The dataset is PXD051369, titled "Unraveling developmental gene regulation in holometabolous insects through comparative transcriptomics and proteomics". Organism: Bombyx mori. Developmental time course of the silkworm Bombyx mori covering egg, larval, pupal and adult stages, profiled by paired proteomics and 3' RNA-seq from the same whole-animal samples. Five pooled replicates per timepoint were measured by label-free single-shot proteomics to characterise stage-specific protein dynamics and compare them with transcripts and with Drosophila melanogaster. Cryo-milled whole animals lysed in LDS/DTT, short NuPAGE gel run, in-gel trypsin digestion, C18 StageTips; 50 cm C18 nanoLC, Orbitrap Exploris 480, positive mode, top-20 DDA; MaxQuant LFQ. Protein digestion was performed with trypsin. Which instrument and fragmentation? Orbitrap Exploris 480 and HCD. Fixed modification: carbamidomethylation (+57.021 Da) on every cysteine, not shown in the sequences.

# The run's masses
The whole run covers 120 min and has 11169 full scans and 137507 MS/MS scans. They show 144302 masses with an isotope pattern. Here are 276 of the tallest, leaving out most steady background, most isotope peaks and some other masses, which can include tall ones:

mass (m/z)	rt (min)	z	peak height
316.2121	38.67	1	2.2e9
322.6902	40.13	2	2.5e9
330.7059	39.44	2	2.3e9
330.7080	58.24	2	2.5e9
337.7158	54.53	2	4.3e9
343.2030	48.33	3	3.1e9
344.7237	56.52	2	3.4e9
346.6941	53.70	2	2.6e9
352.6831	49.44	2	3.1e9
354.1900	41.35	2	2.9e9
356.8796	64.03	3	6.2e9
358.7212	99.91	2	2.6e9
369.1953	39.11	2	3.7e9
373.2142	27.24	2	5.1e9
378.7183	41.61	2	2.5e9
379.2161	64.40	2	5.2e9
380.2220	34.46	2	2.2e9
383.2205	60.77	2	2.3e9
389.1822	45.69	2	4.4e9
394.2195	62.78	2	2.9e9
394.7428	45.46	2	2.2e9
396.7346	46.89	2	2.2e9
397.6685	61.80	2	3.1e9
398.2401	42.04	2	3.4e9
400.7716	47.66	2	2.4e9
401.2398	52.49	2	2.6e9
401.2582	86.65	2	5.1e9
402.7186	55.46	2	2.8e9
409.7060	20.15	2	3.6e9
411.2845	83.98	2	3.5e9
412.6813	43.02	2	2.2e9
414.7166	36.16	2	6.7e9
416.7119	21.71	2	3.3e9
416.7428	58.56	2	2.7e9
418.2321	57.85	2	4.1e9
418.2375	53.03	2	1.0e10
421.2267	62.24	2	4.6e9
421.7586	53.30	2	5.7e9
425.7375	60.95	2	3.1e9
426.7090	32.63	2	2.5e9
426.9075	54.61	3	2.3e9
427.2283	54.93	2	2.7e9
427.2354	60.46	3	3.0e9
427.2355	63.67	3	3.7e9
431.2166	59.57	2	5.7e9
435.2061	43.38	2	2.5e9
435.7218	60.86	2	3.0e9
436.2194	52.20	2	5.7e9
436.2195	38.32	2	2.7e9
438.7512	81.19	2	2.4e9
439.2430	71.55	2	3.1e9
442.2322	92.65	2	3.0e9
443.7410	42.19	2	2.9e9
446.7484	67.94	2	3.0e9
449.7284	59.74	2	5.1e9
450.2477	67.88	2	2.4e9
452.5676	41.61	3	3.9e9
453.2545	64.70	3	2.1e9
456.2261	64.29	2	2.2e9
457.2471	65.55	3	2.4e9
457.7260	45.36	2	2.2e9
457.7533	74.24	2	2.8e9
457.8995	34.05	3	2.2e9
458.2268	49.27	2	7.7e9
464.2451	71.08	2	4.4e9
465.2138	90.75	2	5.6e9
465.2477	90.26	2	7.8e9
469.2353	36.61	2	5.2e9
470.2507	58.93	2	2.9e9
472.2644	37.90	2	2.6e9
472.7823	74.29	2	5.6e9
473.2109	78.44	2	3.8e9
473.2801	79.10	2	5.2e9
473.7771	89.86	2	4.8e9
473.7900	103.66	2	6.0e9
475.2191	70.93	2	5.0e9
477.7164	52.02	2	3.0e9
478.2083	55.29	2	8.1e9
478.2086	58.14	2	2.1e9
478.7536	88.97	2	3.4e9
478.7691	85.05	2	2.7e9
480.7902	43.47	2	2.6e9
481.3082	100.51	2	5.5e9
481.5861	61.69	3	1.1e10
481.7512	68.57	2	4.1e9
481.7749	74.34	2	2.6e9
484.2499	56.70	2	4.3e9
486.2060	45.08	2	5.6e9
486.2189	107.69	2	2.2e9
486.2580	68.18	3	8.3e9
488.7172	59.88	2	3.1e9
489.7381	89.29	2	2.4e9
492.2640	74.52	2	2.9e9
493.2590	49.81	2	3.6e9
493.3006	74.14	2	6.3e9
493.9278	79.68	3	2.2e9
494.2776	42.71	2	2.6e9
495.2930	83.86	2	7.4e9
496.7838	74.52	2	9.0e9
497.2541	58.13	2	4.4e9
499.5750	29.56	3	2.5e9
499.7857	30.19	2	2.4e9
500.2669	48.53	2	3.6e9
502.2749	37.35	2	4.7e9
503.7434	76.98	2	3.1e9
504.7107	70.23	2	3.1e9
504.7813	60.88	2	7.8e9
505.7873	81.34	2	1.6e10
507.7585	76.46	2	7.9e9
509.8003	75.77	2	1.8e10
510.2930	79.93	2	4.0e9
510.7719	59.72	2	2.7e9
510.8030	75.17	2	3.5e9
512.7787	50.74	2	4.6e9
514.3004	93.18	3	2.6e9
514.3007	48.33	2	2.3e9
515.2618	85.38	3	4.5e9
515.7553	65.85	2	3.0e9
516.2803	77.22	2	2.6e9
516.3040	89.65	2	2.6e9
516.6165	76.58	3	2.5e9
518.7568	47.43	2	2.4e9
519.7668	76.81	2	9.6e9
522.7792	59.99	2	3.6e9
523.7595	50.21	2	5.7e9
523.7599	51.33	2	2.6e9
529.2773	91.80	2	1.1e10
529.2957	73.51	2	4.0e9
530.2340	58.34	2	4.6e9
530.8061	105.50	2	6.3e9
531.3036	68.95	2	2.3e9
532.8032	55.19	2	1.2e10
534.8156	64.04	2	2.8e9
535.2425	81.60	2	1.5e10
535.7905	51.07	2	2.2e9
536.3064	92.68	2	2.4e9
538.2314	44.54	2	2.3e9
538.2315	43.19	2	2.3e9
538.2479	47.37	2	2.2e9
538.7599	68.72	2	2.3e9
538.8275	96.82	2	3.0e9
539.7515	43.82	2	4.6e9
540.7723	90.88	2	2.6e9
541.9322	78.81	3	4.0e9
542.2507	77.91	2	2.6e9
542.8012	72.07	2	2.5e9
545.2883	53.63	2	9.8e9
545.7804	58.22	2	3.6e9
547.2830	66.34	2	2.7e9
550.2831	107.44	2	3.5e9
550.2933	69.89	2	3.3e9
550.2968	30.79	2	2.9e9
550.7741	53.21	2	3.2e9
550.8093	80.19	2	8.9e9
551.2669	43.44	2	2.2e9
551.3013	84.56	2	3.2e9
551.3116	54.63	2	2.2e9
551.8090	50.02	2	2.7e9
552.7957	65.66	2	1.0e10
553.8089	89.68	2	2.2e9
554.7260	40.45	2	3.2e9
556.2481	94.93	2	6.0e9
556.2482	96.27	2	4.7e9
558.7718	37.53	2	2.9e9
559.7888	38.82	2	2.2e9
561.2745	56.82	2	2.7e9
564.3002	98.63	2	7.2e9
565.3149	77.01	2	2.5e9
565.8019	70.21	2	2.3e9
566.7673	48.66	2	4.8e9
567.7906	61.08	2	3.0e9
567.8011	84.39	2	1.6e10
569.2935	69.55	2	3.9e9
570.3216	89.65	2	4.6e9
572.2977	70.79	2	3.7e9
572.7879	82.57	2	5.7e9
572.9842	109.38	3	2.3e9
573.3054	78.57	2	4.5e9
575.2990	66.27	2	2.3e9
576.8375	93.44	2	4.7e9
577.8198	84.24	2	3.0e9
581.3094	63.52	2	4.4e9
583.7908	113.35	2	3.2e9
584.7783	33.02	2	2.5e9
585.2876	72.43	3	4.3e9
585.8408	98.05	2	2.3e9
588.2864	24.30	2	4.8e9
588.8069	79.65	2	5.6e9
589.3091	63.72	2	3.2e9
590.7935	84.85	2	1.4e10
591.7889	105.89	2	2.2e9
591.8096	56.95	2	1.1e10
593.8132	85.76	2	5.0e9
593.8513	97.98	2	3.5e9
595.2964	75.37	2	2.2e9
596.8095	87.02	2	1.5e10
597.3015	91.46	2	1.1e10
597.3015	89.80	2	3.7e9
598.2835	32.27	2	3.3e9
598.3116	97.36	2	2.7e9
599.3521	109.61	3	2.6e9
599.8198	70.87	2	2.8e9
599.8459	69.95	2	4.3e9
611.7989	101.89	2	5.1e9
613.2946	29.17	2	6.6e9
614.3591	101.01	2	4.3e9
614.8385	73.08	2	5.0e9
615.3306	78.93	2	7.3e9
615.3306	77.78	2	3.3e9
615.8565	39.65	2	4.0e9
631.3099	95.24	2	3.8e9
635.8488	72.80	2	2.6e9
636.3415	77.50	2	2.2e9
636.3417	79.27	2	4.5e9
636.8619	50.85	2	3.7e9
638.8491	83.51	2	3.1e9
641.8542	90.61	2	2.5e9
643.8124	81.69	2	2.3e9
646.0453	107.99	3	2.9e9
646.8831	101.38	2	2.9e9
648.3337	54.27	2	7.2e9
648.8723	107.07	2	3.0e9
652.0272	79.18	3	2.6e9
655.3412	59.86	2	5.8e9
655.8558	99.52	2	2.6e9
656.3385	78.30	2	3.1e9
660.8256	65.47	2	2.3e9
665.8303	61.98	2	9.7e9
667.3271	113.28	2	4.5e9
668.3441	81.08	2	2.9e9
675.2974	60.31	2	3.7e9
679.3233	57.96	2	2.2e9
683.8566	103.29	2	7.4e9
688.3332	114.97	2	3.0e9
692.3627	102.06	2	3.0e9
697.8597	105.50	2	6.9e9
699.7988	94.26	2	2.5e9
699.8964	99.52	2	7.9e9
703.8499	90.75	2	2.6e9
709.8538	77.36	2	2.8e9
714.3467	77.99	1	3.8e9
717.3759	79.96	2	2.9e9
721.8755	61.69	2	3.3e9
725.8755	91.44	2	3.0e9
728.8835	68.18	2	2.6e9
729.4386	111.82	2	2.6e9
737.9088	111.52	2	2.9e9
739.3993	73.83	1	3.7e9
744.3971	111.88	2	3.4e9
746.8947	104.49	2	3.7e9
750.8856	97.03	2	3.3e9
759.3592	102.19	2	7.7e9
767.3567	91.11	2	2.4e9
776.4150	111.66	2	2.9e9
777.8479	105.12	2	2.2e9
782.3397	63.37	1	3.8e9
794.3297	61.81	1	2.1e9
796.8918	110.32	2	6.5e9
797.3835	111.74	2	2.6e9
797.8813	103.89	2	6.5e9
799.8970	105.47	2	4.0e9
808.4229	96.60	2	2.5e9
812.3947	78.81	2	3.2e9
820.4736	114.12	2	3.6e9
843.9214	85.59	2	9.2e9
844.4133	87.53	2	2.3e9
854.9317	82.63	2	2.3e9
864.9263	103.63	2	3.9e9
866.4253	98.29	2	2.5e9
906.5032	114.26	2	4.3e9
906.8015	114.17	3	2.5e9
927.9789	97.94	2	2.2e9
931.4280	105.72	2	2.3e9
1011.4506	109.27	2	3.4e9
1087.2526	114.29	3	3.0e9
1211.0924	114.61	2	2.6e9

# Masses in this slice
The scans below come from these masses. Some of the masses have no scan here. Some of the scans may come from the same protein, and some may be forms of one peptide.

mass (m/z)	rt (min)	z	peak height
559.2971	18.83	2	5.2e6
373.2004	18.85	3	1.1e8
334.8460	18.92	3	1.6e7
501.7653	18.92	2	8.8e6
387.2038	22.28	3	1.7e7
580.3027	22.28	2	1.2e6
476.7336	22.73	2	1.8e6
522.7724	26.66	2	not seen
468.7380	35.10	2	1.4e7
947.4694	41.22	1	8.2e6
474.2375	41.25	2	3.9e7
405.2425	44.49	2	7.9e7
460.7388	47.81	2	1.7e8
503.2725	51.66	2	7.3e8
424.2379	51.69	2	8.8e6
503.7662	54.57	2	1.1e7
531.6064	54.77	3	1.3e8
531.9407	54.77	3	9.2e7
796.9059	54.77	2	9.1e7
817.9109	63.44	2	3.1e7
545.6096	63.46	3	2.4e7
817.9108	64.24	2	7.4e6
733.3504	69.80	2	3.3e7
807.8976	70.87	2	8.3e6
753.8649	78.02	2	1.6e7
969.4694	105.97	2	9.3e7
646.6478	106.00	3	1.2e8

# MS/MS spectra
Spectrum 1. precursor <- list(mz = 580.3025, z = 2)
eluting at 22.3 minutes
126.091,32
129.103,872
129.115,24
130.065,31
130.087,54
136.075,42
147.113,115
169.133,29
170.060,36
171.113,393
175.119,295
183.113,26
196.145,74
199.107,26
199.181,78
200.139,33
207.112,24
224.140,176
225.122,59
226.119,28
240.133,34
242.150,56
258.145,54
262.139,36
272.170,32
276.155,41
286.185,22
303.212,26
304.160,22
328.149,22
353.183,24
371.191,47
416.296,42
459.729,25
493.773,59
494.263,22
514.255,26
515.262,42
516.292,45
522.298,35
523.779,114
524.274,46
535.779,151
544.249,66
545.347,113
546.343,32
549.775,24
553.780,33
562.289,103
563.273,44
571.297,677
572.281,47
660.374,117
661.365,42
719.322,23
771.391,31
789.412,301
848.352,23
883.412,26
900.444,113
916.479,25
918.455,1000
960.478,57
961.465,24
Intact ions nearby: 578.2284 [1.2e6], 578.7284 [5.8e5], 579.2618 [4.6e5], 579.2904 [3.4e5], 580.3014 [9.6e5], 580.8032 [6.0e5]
Interpreted peaks: {"imm. R": 129.115, "y1": 175.119, "b2-H2O": 224.140, "b2-NH3": 225.122, "int KE-H2O": 240.133, "b2": 242.150, "int KE": 258.145, "y2-NH3": 286.185, "y2": 303.212, "b3-H2O": 353.183, "b3": 371.191, "y3": 416.296, "y7++": 459.729, "y8-NH3++": 515.262, "y8++": 523.779, "y4": 545.347, "prec-H2O++": 571.297, "y5": 660.374, "y6-H2O": 771.391, "y6": 789.412, "y7-H2O": 900.444, "y7": 918.455}
Rank 1: [Acetyl]-AKEEDELKR (prob. 75%)
Protein: Troponin T (692913, A0A8R2C620), if the peptide is right

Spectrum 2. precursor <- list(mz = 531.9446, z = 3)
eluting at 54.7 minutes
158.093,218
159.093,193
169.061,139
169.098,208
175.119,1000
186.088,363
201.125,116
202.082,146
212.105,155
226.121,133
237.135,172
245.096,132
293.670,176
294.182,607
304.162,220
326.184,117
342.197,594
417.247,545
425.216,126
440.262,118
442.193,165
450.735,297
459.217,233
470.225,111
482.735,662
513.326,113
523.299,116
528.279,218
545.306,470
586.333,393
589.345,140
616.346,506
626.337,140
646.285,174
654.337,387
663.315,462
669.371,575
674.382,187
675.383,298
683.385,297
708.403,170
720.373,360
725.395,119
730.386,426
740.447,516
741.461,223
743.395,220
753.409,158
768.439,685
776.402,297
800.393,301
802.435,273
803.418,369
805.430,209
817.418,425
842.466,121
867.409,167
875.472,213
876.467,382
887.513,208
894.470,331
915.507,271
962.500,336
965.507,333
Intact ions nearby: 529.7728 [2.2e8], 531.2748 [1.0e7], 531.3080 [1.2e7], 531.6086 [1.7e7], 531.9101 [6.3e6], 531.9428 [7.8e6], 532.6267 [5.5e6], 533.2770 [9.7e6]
Interpreted peaks: {"y1-NH3": 158.093, "y1": 175.119, "y2": 304.162, "y3": 417.247, "b4-NH3": 442.193, "b4": 459.217, "y4-NH3": 528.279, "y4": 545.306, "y5": 616.346, "b6-NH3": 646.285, "b6": 663.315, "y6": 730.386, "b7": 776.402, "y7-NH3": 800.393, "y7": 817.418}
Rank 1: KSENFGLSNAQLER selected as M+1 (prob. 90%)
Protein: Troponin T (692913, A0A8R2C620)

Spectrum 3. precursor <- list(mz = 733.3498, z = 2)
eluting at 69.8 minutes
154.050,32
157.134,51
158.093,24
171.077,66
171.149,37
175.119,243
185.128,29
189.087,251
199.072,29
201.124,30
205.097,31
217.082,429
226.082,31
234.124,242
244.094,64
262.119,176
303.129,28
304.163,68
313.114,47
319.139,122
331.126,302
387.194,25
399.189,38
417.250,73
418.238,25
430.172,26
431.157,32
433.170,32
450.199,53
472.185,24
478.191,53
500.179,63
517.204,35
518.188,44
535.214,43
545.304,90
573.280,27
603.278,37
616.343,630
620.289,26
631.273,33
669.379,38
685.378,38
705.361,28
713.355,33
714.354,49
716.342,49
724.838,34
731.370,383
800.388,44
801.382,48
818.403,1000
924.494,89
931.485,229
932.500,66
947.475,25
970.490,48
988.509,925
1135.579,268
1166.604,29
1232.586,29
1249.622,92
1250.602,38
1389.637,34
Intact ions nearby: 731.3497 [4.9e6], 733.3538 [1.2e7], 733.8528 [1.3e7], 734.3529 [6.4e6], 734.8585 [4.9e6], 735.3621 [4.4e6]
Interpreted peaks: {"y1-NH3": 158.093, "y1": 175.119, "a2": 189.087, "b2-H2O": 199.072, "int LS": 201.124, "int FG": 205.097, "b2": 217.082, "int EN-H2O": 226.082, "int NF-CO": 234.124, "int EN": 244.094, "int NF": 262.119, "a3": 303.129, "y2": 304.163, "b3-H2O": 313.114, "int NFG": 319.139, "b3": 331.126, "y3": 417.250, "a4": 450.199, "b4": 478.191, "b5-H2O": 517.204, "b5-NH3": 518.188, "b5": 535.214, "y4": 545.304, "y5": 616.343, "b6-NH3": 631.273, "y6-H2O": 713.355, "prec-NH3++": 724.838, "y6": 731.370, "y7-H2O": 800.388, "y7-NH3": 801.382, "y7": 818.403, "y8": 931.485, "y9-H2O": 970.490, "y9": 988.509, "y10": 1135.579, "y11-NH3": 1232.586, "y11": 1249.622}
Rank 1: SENFGLSN[Deamidated]AQLER (prob. 99%)
Protein: Troponin T (692913, A0A8R2C620)

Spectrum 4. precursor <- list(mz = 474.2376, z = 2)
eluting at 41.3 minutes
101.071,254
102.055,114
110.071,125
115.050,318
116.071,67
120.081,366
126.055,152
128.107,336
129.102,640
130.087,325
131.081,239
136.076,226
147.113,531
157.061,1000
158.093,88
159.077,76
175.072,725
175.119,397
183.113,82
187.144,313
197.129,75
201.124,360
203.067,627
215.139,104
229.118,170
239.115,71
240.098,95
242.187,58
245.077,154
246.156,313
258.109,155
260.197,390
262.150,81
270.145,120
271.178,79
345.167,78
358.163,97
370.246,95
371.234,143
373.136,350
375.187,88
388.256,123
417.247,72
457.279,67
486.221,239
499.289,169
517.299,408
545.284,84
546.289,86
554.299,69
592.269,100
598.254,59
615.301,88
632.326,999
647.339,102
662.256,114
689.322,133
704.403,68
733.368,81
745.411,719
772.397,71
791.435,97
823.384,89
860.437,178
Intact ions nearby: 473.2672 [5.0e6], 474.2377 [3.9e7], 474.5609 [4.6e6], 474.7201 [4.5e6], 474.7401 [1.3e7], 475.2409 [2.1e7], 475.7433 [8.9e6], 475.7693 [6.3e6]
Interpreted peaks: {"imm. Q": 101.071, "imm. E": 102.055, "y1-H2O": 129.102, "y1-NH3": 130.087, "y1": 147.113, "a2": 175.072, "b2": 203.067, "y2-H2O": 242.187, "y2": 260.197, "int LDE": 358.163, "y3-H2O": 370.246, "y3-NH3": 371.234, "int DEQ": 373.136, "y3": 388.256, "int LDEQ": 486.221, "y4-H2O": 499.289, "y4": 517.299, "y5-NH3": 615.301, "y5": 632.326, "y6": 745.411, "y7": 860.437}
Rank 1: SDLDEQLK (prob. 99%)
Protein: Troponin T (692913, A0A8R2C620)

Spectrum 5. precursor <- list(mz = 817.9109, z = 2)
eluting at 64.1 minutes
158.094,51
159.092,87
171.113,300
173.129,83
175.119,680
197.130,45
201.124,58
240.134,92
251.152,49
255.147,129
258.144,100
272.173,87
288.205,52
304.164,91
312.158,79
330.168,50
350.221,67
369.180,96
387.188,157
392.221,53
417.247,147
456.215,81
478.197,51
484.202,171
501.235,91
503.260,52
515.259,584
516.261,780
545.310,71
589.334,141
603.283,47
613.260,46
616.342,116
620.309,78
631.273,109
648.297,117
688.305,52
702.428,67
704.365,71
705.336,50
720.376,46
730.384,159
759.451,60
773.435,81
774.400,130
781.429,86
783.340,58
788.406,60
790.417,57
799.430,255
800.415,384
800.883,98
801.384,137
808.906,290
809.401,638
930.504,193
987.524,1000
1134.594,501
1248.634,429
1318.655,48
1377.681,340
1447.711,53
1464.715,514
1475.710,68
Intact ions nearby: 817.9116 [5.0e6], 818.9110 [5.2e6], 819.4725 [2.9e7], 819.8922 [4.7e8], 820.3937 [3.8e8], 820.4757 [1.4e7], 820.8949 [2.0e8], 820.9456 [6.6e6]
Compared with scan 3, this peptide measures about 169.12 Da heavier. Recurring here: that scan's y1, y2, y3, y4 and y5. Shifted by that mass: that scan's y7 to 987.524 (y9 here).
Interpreted peaks: {"y1-NH3": 158.094, "b1": 171.113, "int LS-CO": 173.129, "y1": 175.119, "int LS": 201.124, "b2-H2O": 240.134, "b2": 258.144, "y2": 304.164, "b3-H2O": 369.180, "b3": 387.188, "y3": 417.247, "int SENF": 478.197, "b4-NH3": 484.202, "b4": 501.235, "y4": 545.310, "y5": 616.342, "a5": 620.309, "b5-NH3": 631.273, "b5": 648.297, "y6": 730.384, "b7-NH3": 801.384, "prec-H2O++": 808.906, "prec-NH3++": 809.401, "y8": 930.504, "y9": 987.524, "y10": 1134.594, "y11": 1248.634, "y12": 1377.681, "y13": 1464.715}
Rank 1: [Acetyl]-KSENFGLSNAQLER (prob. 90%)
Protein: Troponin T (692913, A0A8R2C620)

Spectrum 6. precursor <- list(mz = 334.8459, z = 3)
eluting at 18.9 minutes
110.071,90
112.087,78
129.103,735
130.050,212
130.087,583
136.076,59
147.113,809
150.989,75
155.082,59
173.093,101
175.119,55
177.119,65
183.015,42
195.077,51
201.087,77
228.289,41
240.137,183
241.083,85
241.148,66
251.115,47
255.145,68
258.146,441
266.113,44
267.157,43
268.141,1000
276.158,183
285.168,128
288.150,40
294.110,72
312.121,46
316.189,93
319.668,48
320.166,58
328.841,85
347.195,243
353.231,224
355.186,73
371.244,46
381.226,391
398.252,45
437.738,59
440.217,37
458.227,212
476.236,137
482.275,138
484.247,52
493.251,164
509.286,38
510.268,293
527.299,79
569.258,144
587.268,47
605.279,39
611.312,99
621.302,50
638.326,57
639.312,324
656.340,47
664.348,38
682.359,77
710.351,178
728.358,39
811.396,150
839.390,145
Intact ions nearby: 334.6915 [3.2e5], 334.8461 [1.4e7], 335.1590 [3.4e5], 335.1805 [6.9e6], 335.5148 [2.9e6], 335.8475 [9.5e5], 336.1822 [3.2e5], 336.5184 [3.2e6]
Interpreted peaks: {"imm. R-NH3": 112.087, "y1-H2O": 129.103, "y1-NH3": 130.087, "y1": 147.113, "int EA-CO": 173.093, "int EA": 201.087, "b4-H2O++": 255.145, "y2-H2O": 258.146, "b2-H2O": 267.157, "b2-NH3": 268.141, "y2": 276.158, "b2": 285.168, "b5-H2O++": 319.668, "b5-NH3++": 320.166, "prec-H2O+++": 328.841, "y3": 347.195, "b6-H2O++": 355.186, "b3-NH3": 381.226, "b3": 398.252, "y7++": 437.738, "y4-H2O": 458.227, "y4": 476.236, "b4-H2O": 509.286, "b4-NH3": 510.268, "b4": 527.299, "y5-H2O": 587.268, "y5": 605.279, "b5-H2O": 638.326, "b5-NH3": 639.312, "b5": 656.340, "b6-NH3": 710.351, "b7-NH3": 839.390}
Rank 1: QRLEEAEK (prob. 99%)
Protein: Troponin T (692913, A0A8R2C620)

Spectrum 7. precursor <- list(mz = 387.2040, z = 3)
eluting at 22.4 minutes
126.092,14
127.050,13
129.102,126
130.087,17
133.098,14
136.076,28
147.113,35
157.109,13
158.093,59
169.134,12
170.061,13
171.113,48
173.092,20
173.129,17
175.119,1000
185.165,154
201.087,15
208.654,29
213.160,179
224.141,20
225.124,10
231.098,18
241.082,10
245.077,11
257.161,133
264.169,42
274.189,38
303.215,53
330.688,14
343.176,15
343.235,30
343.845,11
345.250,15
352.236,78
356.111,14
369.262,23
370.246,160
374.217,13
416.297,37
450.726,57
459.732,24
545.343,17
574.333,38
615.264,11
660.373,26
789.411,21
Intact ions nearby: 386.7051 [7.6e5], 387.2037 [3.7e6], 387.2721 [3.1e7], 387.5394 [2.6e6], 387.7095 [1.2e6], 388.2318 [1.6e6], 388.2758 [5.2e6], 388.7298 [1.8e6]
Interpreted peaks: {"y1-H2O": 157.109, "y1-NH3": 158.093, "y1": 175.119, "y3++": 208.654, "b2-H2O": 224.141, "b2-NH3": 225.124, "int ED": 245.077, "y4-H2O++": 264.169, "y2": 303.215, "y5++": 330.688, "y3": 416.297, "y7-H2O++": 450.726, "y7++": 459.732, "y4": 545.343, "b5": 615.264, "y5": 660.373, "y6": 789.411}
Rank 1: [Acetyl]-AKEEDELKR (prob. 90%)
Protein: Troponin T (692913, A0A8R2C620)

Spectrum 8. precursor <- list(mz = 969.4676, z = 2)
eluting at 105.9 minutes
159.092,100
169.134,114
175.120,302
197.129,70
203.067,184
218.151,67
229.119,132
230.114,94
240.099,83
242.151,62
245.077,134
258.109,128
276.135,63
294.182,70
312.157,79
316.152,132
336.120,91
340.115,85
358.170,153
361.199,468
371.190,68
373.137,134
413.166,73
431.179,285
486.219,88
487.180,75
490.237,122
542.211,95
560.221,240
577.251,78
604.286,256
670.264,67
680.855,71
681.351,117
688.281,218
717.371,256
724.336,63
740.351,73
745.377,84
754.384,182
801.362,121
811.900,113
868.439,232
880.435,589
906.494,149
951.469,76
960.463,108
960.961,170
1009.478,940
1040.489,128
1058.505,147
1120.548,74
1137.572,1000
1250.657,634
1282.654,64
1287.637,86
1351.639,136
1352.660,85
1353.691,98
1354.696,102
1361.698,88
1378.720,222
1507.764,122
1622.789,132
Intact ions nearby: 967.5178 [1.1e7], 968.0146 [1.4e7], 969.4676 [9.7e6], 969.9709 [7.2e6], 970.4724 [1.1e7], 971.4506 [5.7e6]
Relative to scan 4, this peptide measures about 990.46 Da heavier. The peaks in common include that scan's b2. Shifted by that mass: scan 4's y1 to 1137.572 (y8 here), y2 to 1250.657 (y9 here), y3 to 1378.720 (y10 here), y4 to 1507.764 (y11 here), y5 to 1622.789 (y12 here).
Interpreted peaks: {"imm. W": 159.092, "y1": 175.120, "b2": 203.067, "int DL": 229.119, "int EQ-CO": 230.114, "int EQ-H2O": 240.099, "int QL": 242.151, "int DE": 245.077, "int EQ": 258.109, "b3": 316.152, "y2": 361.199, "int DEQ": 373.137, "b4-H2O": 413.166, "b4": 431.179, "int LDEQ": 486.219, "y3": 490.237, "b5-H2O": 542.211, "b5": 560.221, "y4": 604.286, "b6-H2O": 670.264, "y10-H2O++": 680.855, "y10-NH3++": 681.351, "b6": 688.281, "y5": 717.371, "y11-H2O++": 745.377, "y11++": 754.384, "b7": 801.362, "y12++": 811.900, "y13++": 868.439, "y6": 880.435, "prec-H2O++": 960.463, "prec-NH3++": 960.961, "y7": 1009.478, "b9-H2O": 1040.489, "b9": 1058.505, "y8-NH3": 1120.548, "y8": 1137.572, "y9": 1250.657, "y10-NH3": 1361.698, "y10": 1378.720, "y11": 1507.764, "y12": 1622.789}
Rank 1: SDLDEQLKEYINEWR (prob. 99%)
Protein: Troponin T (692913, A0A8R2C620)

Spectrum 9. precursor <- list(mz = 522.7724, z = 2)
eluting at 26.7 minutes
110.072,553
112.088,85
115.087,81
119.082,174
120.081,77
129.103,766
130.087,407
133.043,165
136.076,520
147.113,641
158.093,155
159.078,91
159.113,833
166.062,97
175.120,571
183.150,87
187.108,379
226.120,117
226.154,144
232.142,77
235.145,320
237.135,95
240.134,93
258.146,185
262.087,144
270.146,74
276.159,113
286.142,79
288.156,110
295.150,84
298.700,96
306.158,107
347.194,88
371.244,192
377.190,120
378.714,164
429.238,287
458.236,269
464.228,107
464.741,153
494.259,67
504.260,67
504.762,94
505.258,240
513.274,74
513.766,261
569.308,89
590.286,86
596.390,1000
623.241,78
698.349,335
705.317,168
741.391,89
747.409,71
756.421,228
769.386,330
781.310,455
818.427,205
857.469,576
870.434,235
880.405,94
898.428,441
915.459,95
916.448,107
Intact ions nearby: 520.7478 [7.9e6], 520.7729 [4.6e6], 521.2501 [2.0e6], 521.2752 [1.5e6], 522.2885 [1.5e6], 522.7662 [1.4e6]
Against scan 6, the neutral mass is about 42.01 Da heavier. The peaks in common include scan 6's y1, y2 and y3. Moved by the same mass: scan 6's b4 to 569.308, b5 to 698.349.
Interpreted peaks: {"imm. R-NH3": 112.088, "y1-H2O": 129.103, "y1-NH3": 130.087, "y1": 147.113, "y2-H2O": 258.146, "y2": 276.159, "y3": 347.194, "prec-H2O++": 513.766, "b4": 569.308, "b5": 698.349, "a6": 741.391, "b6": 769.386, "a7": 870.434, "b7": 898.428}
Rank 1: [Acetyl]-QRLEEAEK (prob. 65%)
Protein: Troponin T (692913, A0A8R2C620), if the peptide is right

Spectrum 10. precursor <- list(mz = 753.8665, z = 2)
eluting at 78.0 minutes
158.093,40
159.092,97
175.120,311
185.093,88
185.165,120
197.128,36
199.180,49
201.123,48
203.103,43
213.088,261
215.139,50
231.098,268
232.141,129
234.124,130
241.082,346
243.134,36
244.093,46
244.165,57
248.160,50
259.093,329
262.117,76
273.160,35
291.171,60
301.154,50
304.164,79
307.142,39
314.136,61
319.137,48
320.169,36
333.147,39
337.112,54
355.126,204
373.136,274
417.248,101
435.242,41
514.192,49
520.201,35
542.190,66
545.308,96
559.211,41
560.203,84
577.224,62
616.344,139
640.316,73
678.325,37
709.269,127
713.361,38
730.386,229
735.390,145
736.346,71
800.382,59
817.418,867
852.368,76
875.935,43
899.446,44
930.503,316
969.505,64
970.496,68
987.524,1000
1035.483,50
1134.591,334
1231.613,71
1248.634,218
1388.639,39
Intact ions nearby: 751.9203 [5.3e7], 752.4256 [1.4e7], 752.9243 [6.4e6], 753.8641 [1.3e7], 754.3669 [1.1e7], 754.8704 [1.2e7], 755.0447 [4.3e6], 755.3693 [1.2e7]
Against scan 5, this peptide measures about 128.09 Da lighter. The peaks in common include that scan's y3, y4, y5, y6, y8, y9, y10 and y11. Moved by the same mass: that scan's b3 to 259.093 (b2 here), b4 to 373.136 (b3 here), b5 to 520.201 (b4 here).
Interpreted peaks: {"y1-NH3": 158.093, "y1": 175.120, "int LS": 201.123, "int LE-CO": 215.139, "a2": 231.098, "int NF-CO": 234.124, "b2-H2O": 241.082, "int LE": 243.134, "int EN": 244.093, "b2": 259.093, "int NF": 262.117, "y2": 304.164, "b3-H2O": 355.126, "b3": 373.136, "y3": 417.248, "b4": 520.201, "y4": 545.308, "b5-H2O": 559.211, "b5-NH3": 560.203, "b5": 577.224, "y5": 616.344, "y6-NH3": 713.361, "y6": 730.386, "y7-NH3": 800.382, "y7": 817.418, "y8": 930.503, "y9-H2O": 969.505, "y9-NH3": 970.496, "y9": 987.524, "y10": 1134.591, "y11-NH3": 1231.613, "y11": 1248.634}
Rank 1: [Acetyl]-SENFGLSNAQLER (prob. 75%)
Protein: Troponin T (692913, A0A8R2C620), if the peptide is right

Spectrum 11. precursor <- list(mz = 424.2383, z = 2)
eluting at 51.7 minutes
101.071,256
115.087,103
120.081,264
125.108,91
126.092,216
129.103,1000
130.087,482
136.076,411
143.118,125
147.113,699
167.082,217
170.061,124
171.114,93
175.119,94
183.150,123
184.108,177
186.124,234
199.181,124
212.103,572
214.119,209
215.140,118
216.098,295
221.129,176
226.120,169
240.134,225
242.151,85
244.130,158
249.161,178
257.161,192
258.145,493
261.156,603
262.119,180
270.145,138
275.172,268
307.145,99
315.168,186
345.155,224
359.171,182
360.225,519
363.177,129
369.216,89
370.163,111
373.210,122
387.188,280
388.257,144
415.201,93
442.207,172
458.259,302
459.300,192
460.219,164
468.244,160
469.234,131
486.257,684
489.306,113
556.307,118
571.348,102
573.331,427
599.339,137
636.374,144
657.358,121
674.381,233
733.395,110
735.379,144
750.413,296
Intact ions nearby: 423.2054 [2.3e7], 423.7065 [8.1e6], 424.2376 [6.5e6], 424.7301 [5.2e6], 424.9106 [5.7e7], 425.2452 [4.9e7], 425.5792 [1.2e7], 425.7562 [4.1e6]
Interpreted peaks: {"imm. Q": 101.071, "imm. F": 120.081, "y1-H2O": 129.103, "y1-NH3": 130.087, "y1": 147.113, "a2": 184.108, "b2": 212.103, "y2-H2O": 257.161, "y2-NH3": 258.145, "y2": 275.172, "b3": 359.171, "y3": 388.257, "b4-H2O": 442.207, "b4": 460.219, "y4": 489.306, "y5": 636.374, "y6-NH3": 733.395, "y6": 750.413}
Rank 1: PNFTIQK (prob. 99%)
Protein: Troponin T (692913, A0A8R2C620)

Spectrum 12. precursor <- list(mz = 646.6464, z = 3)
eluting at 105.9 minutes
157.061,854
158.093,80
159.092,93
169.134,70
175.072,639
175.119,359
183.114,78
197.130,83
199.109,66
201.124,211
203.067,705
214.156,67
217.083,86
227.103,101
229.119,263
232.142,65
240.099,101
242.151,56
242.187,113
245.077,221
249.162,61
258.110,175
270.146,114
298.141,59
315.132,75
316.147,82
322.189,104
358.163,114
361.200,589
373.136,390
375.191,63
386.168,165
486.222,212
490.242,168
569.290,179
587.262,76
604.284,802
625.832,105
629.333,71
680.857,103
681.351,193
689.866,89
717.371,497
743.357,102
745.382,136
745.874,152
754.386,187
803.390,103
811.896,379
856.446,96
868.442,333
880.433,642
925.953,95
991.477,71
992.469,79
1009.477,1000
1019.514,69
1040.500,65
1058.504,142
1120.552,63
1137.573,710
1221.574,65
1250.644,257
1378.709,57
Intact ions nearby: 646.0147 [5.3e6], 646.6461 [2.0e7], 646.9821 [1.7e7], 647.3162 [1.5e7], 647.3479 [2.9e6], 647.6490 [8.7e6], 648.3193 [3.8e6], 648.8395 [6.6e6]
Same neutral mass as scan 8, in a different charge state and at about the same time. Shared peaks include scan 8's y5, y6, y7, y8, y10, y11++, y12++ and y13++.
Interpreted peaks: {"y1-NH3": 158.093, "imm. W": 159.092, "a2": 175.072, "y1": 175.119, "int DL-CO": 201.124, "b2": 203.067, "int QL-CO": 214.156, "int DE-CO": 217.083, "int DL": 229.119, "int EQ-H2O": 240.099, "int QL": 242.151, "int LK": 242.187, "int DE": 245.077, "int EQ": 258.110, "b3-H2O": 298.141, "int LDE": 358.163, "y2": 361.200, "int DEQ": 373.136, "int LDEQ": 486.222, "y3": 490.242, "y8++": 569.290, "y4-NH3": 587.262, "y4": 604.284, "y9++": 625.832, "y10-H2O++": 680.857, "y10-NH3++": 681.351, "y10++": 689.866, "y5": 717.371, "y11-H2O++": 745.382, "y11-NH3++": 745.874, "y11++": 754.386, "y12-NH3++": 803.390, "y12++": 811.896, "y13++": 868.442, "y6": 880.433, "y14++": 925.953, "y7": 1009.477, "b9-H2O": 1040.500, "b9": 1058.504, "y8-NH3": 1120.552, "y8": 1137.573, "b10": 1221.574, "y10": 1378.709}
Rank 1: SDLDEQLKEYINEWR (prob. 99%)
Protein: Troponin T (692913, A0A8R2C620)

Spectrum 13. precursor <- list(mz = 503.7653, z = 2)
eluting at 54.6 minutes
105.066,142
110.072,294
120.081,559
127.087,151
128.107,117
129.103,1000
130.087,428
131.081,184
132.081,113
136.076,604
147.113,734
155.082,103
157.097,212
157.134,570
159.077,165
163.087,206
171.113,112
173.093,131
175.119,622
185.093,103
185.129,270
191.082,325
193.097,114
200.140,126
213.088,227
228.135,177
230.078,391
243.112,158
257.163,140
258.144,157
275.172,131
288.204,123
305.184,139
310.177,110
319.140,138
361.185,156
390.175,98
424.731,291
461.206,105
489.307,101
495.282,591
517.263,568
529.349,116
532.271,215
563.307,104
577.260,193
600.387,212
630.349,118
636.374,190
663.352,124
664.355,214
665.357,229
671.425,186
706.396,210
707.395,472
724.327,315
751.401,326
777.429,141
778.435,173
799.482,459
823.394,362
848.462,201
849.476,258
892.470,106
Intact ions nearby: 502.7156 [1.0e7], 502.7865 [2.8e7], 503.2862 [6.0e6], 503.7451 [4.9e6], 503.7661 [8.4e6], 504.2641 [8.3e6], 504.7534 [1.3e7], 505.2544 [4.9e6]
Against scan 11, this peptide measures about 159.05 Da heavier. Shared peaks include scan 11's y1, y2, y4 and y5.
Interpreted peaks: {"imm. F": 120.081, "y1-H2O": 129.103, "y1-NH3": 130.087, "a2": 131.081, "y1": 147.113, "b2": 159.077, "a3": 228.135, "y2-H2O": 257.163, "y2-NH3": 258.144, "y2": 275.172, "y5-NH3++": 310.177, "y7++": 424.731, "int PN[Deamidated]FT": 461.206, "y4": 489.307, "y5": 636.374, "y6": 751.401, "y7": 848.462}
Rank 1: TGPN[Deamidated]FTIQK (prob. 99%)
Protein: Troponin T (692913, A0A8R2C620)

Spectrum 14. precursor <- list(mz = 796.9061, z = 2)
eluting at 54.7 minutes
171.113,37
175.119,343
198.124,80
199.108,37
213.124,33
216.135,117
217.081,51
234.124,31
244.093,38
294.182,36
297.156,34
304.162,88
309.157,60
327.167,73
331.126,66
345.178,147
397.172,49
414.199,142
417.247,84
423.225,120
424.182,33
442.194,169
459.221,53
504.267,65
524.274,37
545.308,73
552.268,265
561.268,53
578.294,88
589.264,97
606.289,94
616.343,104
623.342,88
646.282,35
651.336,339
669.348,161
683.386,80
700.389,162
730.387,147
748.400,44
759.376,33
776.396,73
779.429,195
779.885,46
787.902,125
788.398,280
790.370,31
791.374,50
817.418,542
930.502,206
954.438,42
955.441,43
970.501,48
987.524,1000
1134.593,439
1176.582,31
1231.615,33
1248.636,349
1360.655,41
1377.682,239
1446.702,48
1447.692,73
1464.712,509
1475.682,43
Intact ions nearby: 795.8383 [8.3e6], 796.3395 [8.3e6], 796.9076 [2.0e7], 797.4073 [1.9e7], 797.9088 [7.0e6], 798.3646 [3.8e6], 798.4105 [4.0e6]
Compared with scan 5, this peptide measures about 42.01 Da lighter. Recurring here: that scan's y5, y6, y8, y9, y10, y11, y12 and y13. Moved by the same mass: that scan's b2 to 216.135, b3 to 345.178, b4 to 459.221, b5 to 606.289.
Interpreted peaks: {"int GL": 171.113, "y1": 175.119, "b2-H2O": 198.124, "b2-NH3": 199.108, "b2": 216.135, "int SE": 217.081, "int EN": 244.093, "y2": 304.162, "b3-H2O": 327.167, "int SEN": 331.126, "b3": 345.178, "y3": 417.247, "b4-NH3": 442.194, "b4": 459.221, "y4": 545.308, "a5": 578.294, "b5-NH3": 589.264, "b5": 606.289, "y5": 616.343, "b6-NH3": 646.282, "y6": 730.387, "a7": 748.400, "b7-NH3": 759.376, "b7": 776.396, "prec-H2O++": 787.902, "prec-NH3++": 788.398, "y7": 817.418, "y8": 930.502, "y9-NH3": 970.501, "y9": 987.524, "y10": 1134.593, "y11-NH3": 1231.615, "y11": 1248.636, "y12-NH3": 1360.655, "y12": 1377.682, "y13-H2O": 1446.702, "y13-NH3": 1447.692, "y13": 1464.712}
Rank 1: KSENFGLSNAQLER (prob. 99%)
Protein: Troponin T (692913, A0A8R2C620)

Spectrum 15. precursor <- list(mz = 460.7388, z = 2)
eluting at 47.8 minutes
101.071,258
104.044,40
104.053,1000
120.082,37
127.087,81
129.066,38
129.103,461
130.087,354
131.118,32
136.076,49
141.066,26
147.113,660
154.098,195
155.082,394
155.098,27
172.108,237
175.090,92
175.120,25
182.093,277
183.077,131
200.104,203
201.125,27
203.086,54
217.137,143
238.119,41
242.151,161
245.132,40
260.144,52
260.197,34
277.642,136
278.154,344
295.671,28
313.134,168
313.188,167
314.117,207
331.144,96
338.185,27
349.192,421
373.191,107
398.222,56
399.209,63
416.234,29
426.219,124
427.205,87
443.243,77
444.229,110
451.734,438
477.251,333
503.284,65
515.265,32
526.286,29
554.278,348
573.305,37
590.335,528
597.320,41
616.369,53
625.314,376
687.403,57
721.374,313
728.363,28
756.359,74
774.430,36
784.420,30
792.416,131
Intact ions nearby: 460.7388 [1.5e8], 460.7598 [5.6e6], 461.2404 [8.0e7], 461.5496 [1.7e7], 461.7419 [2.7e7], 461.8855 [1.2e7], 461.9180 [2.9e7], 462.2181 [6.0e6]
Interpreted peaks: {"a1": 101.071, "imm. M": 104.053, "y1-H2O": 129.103, "y1-NH3": 130.087, "y1": 147.113, "a2": 172.108, "int AM-CO": 175.090, "b2-H2O": 182.093, "b2-NH3": 183.077, "b2": 200.104, "int AM": 203.086, "int ML-CO": 217.137, "int LQ": 242.151, "int ML": 245.132, "y2-H2O": 260.144, "y2": 278.154, "y5++": 295.671, "b3-H2O": 313.134, "int LQA": 313.188, "b3-NH3": 314.117, "b3": 331.144, "y3": 349.192, "int MLQ": 373.191, "a4": 416.234, "b4-H2O": 426.219, "b4-NH3": 427.205, "b4": 444.229, "prec-H2O++": 451.734, "y4": 477.251, "b5-H2O": 554.278, "y5-NH3": 573.305, "y5": 590.335, "b6-H2O": 625.314, "y6": 721.374, "b7-H2O": 756.359, "y7": 792.416}
Rank 1: QAMLQAMK (prob. 99%)
Protein: Troponin T (692913, A0A8R2C620)

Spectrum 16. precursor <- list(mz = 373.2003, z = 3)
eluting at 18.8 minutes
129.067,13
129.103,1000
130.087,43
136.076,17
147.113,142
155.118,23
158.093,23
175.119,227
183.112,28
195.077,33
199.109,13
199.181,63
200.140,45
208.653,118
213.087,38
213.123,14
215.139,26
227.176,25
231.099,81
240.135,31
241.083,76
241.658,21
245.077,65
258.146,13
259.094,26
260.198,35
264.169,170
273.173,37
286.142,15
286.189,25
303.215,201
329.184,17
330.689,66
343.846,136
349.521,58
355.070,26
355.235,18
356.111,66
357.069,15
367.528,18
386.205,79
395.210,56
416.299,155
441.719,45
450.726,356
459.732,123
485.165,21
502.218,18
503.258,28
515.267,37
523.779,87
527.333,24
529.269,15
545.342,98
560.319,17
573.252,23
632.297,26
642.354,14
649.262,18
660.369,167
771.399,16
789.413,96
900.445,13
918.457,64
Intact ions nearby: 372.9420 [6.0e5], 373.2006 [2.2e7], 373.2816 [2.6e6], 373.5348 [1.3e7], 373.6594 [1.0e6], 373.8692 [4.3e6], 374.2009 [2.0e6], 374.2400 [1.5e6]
Compared with scan 7, the neutral mass is about 42.01 Da lighter. Recurring here: that scan's y2, y3, y3++, y4, y5, y5++, y6 and y7++. Moved by the same mass: that scan's b5 to 573.252.
Interpreted peaks: {"y1-NH3": 158.093, "y1": 175.119, "b2-NH3": 183.112, "b2": 200.140, "y3++": 208.653, "int EE-CO": 231.099, "int KE-H2O": 240.135, "int EE-H2O": 241.083, "int ED": 245.077, "int KE": 258.146, "int EE": 259.094, "y4-H2O++": 264.169, "y4++": 273.173, "y2-NH3": 286.189, "y2": 303.215, "b3": 329.184, "y5++": 330.689, "y8+++": 349.521, "prec-NH3+++": 367.528, "y6-H2O++": 386.205, "y6++": 395.210, "y3": 416.299, "y7-H2O++": 450.726, "y7++": 459.732, "int KEED": 502.218, "y8-NH3++": 515.267, "y8++": 523.779, "y4-H2O": 527.333, "y4": 545.342, "b5": 573.252, "y5-H2O": 642.354, "y5": 660.369, "y6-H2O": 771.399, "y6": 789.413, "y7-H2O": 900.445, "y7": 918.457}
Rank 1: AKEEDELKR (prob. 99%)
Protein: Troponin T (692913, A0A8R2C620)

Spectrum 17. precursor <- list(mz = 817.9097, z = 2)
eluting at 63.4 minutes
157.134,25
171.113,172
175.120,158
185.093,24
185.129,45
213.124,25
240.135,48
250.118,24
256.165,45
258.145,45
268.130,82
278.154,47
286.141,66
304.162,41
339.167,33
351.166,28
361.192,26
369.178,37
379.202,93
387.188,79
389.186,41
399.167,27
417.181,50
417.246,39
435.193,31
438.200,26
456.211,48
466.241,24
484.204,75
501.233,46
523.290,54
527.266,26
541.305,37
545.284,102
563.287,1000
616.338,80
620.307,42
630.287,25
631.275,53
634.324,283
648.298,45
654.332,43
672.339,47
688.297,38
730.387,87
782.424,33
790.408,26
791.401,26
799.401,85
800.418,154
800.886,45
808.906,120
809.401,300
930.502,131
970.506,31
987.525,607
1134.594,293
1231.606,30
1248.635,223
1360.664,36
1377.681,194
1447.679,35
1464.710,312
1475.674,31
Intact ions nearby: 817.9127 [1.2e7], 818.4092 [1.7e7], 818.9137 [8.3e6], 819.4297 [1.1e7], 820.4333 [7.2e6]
The same precursor as scan 5. Recurring here: that scan's y5, y6, y8, y9, y10, y11, y12 and y13.
Interpreted peaks: {"b1": 171.113, "y1": 175.120, "b2-H2O": 240.135, "b2": 258.145, "y2": 304.162, "b3-H2O": 369.178, "b3": 387.188, "y3": 417.246, "b4-NH3": 484.204, "b4": 501.233, "y5": 616.338, "a5": 620.307, "b5-H2O": 630.287, "b5-NH3": 631.275, "b5": 648.298, "b6-NH3": 688.297, "y6": 730.387, "y7-H2O": 799.401, "prec-H2O++": 808.906, "prec-NH3++": 809.401, "y8": 930.502, "y9-NH3": 970.506, "y9": 987.525, "y10": 1134.594, "y11-NH3": 1231.606, "y11": 1248.635, "y12-NH3": 1360.664, "y12": 1377.681, "y13-NH3": 1447.679, "y13": 1464.710}
Rank 1: [Acetyl]-KSENFGLSNAQLER (prob. 90%)
Protein: Troponin T (692913, A0A8R2C620)

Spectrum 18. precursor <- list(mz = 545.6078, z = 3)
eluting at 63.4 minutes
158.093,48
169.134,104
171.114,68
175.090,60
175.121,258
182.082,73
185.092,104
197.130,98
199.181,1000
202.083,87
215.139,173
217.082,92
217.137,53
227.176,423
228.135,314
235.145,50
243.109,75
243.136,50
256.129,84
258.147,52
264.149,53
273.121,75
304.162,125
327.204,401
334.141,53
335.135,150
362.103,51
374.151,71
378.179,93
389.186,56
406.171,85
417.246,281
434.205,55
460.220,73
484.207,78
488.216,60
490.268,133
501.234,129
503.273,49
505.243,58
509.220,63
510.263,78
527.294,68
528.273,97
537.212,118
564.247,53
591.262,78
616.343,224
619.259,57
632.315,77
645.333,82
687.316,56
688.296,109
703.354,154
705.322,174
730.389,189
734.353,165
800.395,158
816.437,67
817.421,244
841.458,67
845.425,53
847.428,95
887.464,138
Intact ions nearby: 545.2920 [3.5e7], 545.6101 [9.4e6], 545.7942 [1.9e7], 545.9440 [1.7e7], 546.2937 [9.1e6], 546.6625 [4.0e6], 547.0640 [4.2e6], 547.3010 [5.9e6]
The same neutral mass as scan 17, in a different charge state and at about the same time. The peaks in common include scan 17's b1, b2, b4, y1, y2, y3, y5 and y6.
Interpreted peaks: {"y1-NH3": 158.093, "b1": 171.114, "y1": 175.121, "b3-H2O++": 185.092, "b2": 258.147, "y4-H2O++": 264.149, "int SNA": 273.121, "y2": 304.162, "y3": 417.246, "b4-NH3": 484.207, "b4": 501.234, "y4-H2O": 527.294, "y4-NH3": 528.273, "y5": 616.343, "b6-H2O": 687.316, "b6-NH3": 688.296, "b6": 705.322, "y6": 730.389, "b7-H2O": 800.395, "y7": 817.421}
Rank 1: [Acetyl]-KSENFGLSNAQLER (prob. 90%)
Protein: Troponin T (692913, A0A8R2C620)

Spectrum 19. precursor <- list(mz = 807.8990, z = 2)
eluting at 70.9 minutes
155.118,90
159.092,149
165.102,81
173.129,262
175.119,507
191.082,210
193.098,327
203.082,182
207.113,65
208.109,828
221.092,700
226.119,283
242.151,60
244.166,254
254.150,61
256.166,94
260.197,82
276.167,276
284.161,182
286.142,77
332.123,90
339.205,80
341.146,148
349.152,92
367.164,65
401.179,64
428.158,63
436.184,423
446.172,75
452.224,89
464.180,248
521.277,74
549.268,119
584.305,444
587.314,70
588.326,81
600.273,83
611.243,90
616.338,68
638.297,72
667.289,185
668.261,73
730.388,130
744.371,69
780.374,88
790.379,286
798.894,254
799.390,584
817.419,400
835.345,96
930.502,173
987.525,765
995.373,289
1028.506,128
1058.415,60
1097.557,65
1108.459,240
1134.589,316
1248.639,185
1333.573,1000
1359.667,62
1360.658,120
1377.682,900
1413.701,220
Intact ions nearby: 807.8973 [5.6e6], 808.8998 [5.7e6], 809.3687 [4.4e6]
Compared with scan 14, the neutral mass is about 21.99 Da heavier. Recurring here: that scan's y1, y5, y6, y7, y8, y9, y10 and y11. Shifted by that mass: scan 14's b3 to 367.164.
Interpreted peaks: {"y1": 175.119, "b3-H2O": 349.152, "b3": 367.164, "int SNAQ": 401.179, "b4-NH3": 464.180, "b5-NH3": 611.243, "y5": 616.338, "b6-H2O": 667.289, "b6-NH3": 668.261, "y6": 730.388, "b7-H2O": 780.374, "prec-H2O++": 798.894, "prec-NH3++": 799.390, "y7": 817.419, "y8": 930.502, "y9": 987.525, "y10": 1134.589, "y11": 1248.639}
Rank 1: KSENFGLSNAQLER and a sodium ion in place of a proton (+21.982 Da), position not fixed by the fragments (prob. 90%)
Protein: Troponin T (692913, A0A8R2C620)

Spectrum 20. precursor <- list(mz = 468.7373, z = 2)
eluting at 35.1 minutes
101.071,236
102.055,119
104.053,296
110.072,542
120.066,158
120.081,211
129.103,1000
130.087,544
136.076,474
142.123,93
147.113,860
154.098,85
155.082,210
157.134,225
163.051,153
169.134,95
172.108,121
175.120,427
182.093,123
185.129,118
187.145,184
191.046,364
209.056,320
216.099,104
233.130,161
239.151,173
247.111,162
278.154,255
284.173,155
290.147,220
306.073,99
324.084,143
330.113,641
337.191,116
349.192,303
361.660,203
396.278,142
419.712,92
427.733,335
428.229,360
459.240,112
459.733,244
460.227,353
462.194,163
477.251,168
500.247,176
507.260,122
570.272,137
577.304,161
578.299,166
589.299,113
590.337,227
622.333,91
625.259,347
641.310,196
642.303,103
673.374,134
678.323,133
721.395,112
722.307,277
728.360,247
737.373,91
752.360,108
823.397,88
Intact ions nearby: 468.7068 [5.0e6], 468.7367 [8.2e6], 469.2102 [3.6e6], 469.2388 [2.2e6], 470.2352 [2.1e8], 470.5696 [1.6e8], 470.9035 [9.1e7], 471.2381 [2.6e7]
Compared with scan 15, the neutral mass is about 16.00 Da heavier. Shared peaks include that scan's y1, y2, y3, y4 and y5. Shifted by that mass: scan 15's b4 to 460.227, y6 to 737.373.
Interpreted peaks: {"a1": 101.071, "imm. M": 104.053, "y1-H2O": 129.103, "y1-NH3": 130.087, "y1": 147.113, "a2": 172.108, "b2-H2O": 182.093, "y2": 278.154, "b3-NH3": 330.113, "y3": 349.192, "y4-H2O": 459.240, "prec-H2O++": 459.733, "b4": 460.227, "y4": 477.251, "b5-H2O": 570.272, "y5": 590.337, "b6-H2O": 641.310, "y6-CH4SO": 673.374, "y6": 737.373}
Rank 1: QAM[Oxidation]LQAMK (prob. 99%)
Protein: Troponin T (692913, A0A8R2C620)

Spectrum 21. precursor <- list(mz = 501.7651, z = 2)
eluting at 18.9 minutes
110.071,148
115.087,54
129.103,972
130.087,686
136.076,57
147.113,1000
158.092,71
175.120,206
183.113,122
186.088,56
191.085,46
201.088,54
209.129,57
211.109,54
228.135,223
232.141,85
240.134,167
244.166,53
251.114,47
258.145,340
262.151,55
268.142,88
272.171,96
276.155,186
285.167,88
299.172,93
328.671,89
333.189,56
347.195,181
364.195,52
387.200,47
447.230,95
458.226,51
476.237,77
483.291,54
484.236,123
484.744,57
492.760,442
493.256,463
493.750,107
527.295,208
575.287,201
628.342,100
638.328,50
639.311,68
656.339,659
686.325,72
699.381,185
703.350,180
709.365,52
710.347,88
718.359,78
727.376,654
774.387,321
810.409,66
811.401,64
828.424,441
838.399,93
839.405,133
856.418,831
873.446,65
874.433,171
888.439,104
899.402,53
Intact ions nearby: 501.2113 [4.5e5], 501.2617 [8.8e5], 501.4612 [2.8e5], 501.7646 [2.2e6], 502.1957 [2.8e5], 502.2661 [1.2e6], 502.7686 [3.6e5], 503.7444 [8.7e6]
The same neutral mass as scan 6, at another charge and at about the same time. The peaks in common include that scan's b2, b4, b5, y1, y2, y3 and y4.
Interpreted peaks: {"y1-H2O": 129.103, "y1-NH3": 130.087, "y1": 147.113, "int EA": 201.088, "y2-H2O": 258.145, "b2-NH3": 268.142, "y2": 276.155, "b2": 285.167, "b5++": 328.671, "y3": 347.195, "b6++": 364.195, "y4-H2O": 458.226, "y4": 476.237, "prec-H2O++": 492.760, "prec-NH3++": 493.256, "b4": 527.295, "a5": 628.342, "b5-H2O": 638.328, "b5-NH3": 639.311, "b5": 656.339, "a6": 699.381, "b6-H2O": 709.365, "b6-NH3": 710.347, "y6": 718.359, "b6": 727.376, "a7": 828.424, "b7-H2O": 838.399, "b7": 856.418}
Rank 1: QRLEEAEK (prob. 99%)
Protein: Troponin T (692913, A0A8R2C620)

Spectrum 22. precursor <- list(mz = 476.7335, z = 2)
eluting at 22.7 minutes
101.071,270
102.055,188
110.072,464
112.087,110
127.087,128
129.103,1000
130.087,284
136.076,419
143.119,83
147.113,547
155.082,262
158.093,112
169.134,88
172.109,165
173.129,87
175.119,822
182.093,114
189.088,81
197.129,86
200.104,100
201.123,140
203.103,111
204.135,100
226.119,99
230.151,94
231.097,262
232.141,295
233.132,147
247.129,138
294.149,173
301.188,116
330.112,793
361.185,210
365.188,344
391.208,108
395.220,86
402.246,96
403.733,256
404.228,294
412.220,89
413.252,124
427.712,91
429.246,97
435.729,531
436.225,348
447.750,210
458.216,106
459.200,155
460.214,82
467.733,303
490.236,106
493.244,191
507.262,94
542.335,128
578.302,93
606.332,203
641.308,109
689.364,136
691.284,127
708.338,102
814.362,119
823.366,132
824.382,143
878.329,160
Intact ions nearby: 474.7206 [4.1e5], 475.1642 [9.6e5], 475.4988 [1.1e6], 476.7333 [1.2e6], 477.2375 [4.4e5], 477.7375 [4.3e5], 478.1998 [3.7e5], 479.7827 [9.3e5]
Relative to scan 20, this peptide measures about 15.99 Da heavier. Shared peaks include scan 20's y1. Shifted by that mass: that scan's y2 to 294.149, y3 to 365.188, y4 to 493.244, y5 to 606.332.
Interpreted peaks: {"a1": 101.071, "y1-H2O": 129.103, "y1-NH3": 130.087, "y1": 147.113, "a2": 172.109, "b2-H2O": 182.093, "b2": 200.104, "y2-CH4SO": 230.151, "y4++": 247.129, "y2": 294.149, "y3-CH4SO": 301.188, "b3-NH3": 330.112, "y3": 365.188, "y4-CH4SO": 429.246, "prec-H2O++": 467.733, "y4": 493.244, "y5-CH4SO": 542.335, "y5": 606.332, "b6-H2O": 641.308}
Rank 1: QAM[Oxidation]LQAM[Oxidation]K (prob. 99%)
Protein: Troponin T (692913, A0A8R2C620)

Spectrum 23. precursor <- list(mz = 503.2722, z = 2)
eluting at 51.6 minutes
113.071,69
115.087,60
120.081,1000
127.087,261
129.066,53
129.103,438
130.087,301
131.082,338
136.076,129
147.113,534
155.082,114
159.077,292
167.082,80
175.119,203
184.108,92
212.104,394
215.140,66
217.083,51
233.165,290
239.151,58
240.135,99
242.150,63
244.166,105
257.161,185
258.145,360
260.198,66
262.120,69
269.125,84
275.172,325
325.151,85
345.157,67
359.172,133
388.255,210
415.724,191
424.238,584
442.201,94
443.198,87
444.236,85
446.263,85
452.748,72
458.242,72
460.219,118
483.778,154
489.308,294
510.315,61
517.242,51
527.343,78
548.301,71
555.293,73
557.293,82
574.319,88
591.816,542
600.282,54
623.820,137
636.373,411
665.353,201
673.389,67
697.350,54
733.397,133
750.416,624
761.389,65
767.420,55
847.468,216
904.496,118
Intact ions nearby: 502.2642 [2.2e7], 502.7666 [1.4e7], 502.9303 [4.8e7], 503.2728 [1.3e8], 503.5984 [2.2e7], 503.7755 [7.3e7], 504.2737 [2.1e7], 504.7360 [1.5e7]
Compared with scan 13, the neutral mass is about 0.99 Da lighter. Shared peaks include scan 13's b2, y1, y2, y4 and y5. Moved by the same mass, divided by the ion's charge: scan 13's y6 to 750.416, y7 to 847.468, y7++ to 424.238.
Interpreted peaks: {"imm. F": 120.081, "int GP-CO": 127.087, "y1-H2O": 129.103, "y1-NH3": 130.087, "a2": 131.082, "y1": 147.113, "int GP": 155.082, "b2": 159.077, "int PN-CO": 184.108, "int PN": 212.104, "int TI": 215.140, "int IQ": 242.150, "y2-H2O": 257.161, "y2-NH3": 258.145, "int NF": 262.120, "int GPN": 269.125, "y2": 275.172, "int PNF": 359.172, "y3": 388.255, "y7-NH3++": 415.724, "y7++": 424.238, "y8-NH3++": 444.236, "y8++": 452.748, "int PNFT": 460.219, "y4": 489.308, "b5": 517.242, "b6-H2O": 600.282, "y5": 636.373, "y6": 750.416, "y7": 847.468, "y8": 904.496}
Rank 1: TGPNFTIQK (prob. 99%)
Protein: Troponin T (692913, A0A8R2C620)

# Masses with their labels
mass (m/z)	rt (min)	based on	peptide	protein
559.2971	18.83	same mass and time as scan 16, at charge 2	AKEEDELKR	Troponin T (A0A8R2C620)
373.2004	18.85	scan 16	AKEEDELKR	Troponin T (A0A8R2C620)
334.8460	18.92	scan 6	QRLEEAEK	Troponin T (A0A8R2C620)
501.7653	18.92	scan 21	QRLEEAEK	Troponin T (A0A8R2C620)
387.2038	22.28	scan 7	[Acetyl]-AKEEDELKR	Troponin T (A0A8R2C620)
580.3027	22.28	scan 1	[Acetyl]-AKEEDELKR (uncertain)	Troponin T (A0A8R2C620), if the peptide is right
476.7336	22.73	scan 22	QAM[Oxidation]LQAM[Oxidation]K	Troponin T (A0A8R2C620)
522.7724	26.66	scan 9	[Acetyl]-QRLEEAEK (uncertain)	Troponin T (A0A8R2C620), if the peptide is right
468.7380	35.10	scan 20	QAM[Oxidation]LQAMK	Troponin T (A0A8R2C620)
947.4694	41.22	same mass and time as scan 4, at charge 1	SDLDEQLK	Troponin T (A0A8R2C620)
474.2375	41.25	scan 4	SDLDEQLK	Troponin T (A0A8R2C620)
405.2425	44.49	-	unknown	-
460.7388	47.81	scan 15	QAMLQAMK	Troponin T (A0A8R2C620)
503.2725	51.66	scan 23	TGPNFTIQK	Troponin T (A0A8R2C620)
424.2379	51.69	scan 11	PNFTIQK	Troponin T (A0A8R2C620)
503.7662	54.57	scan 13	TGPN[Deamidated]FTIQK	Troponin T (A0A8R2C620)
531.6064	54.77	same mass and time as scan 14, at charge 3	KSENFGLSNAQLER	Troponin T (A0A8R2C620)
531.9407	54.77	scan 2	KSENFGLSNAQLER selected as M+1	Troponin T (A0A8R2C620)
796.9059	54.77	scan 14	KSENFGLSNAQLER	Troponin T (A0A8R2C620)
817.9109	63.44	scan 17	[Acetyl]-KSENFGLSNAQLER	Troponin T (A0A8R2C620)
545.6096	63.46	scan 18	[Acetyl]-KSENFGLSNAQLER	Troponin T (A0A8R2C620)
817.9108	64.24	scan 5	[Acetyl]-KSENFGLSNAQLER	Troponin T (A0A8R2C620)
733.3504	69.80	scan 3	SENFGLSN[Deamidated]AQLER	Troponin T (A0A8R2C620)
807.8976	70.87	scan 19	KSENFGLSNAQLER and a sodium ion in place of a proton (+21.982 Da), position not fixed by the fragments	Troponin T (A0A8R2C620)
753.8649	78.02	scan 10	[Acetyl]-SENFGLSNAQLER (uncertain)	Troponin T (A0A8R2C620), if the peptide is right
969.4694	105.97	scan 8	SDLDEQLKEYINEWR	Troponin T (A0A8R2C620)
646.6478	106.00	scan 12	SDLDEQLKEYINEWR	Troponin T (A0A8R2C620)

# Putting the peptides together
- Scans 2, 3, 4, 5, 6, 7, 8, 11, 12, 13, 14, 15, 16, 17, 18, 19, 20, 21, 22 and 23: 9 peptides of Troponin T (692913, A0A8R2C620). These scans cover residues 50-64, 68-76, 123-130, 133-140 and 145-167 of its 389 residues. Scans 1, 9 and 10 may belong here too.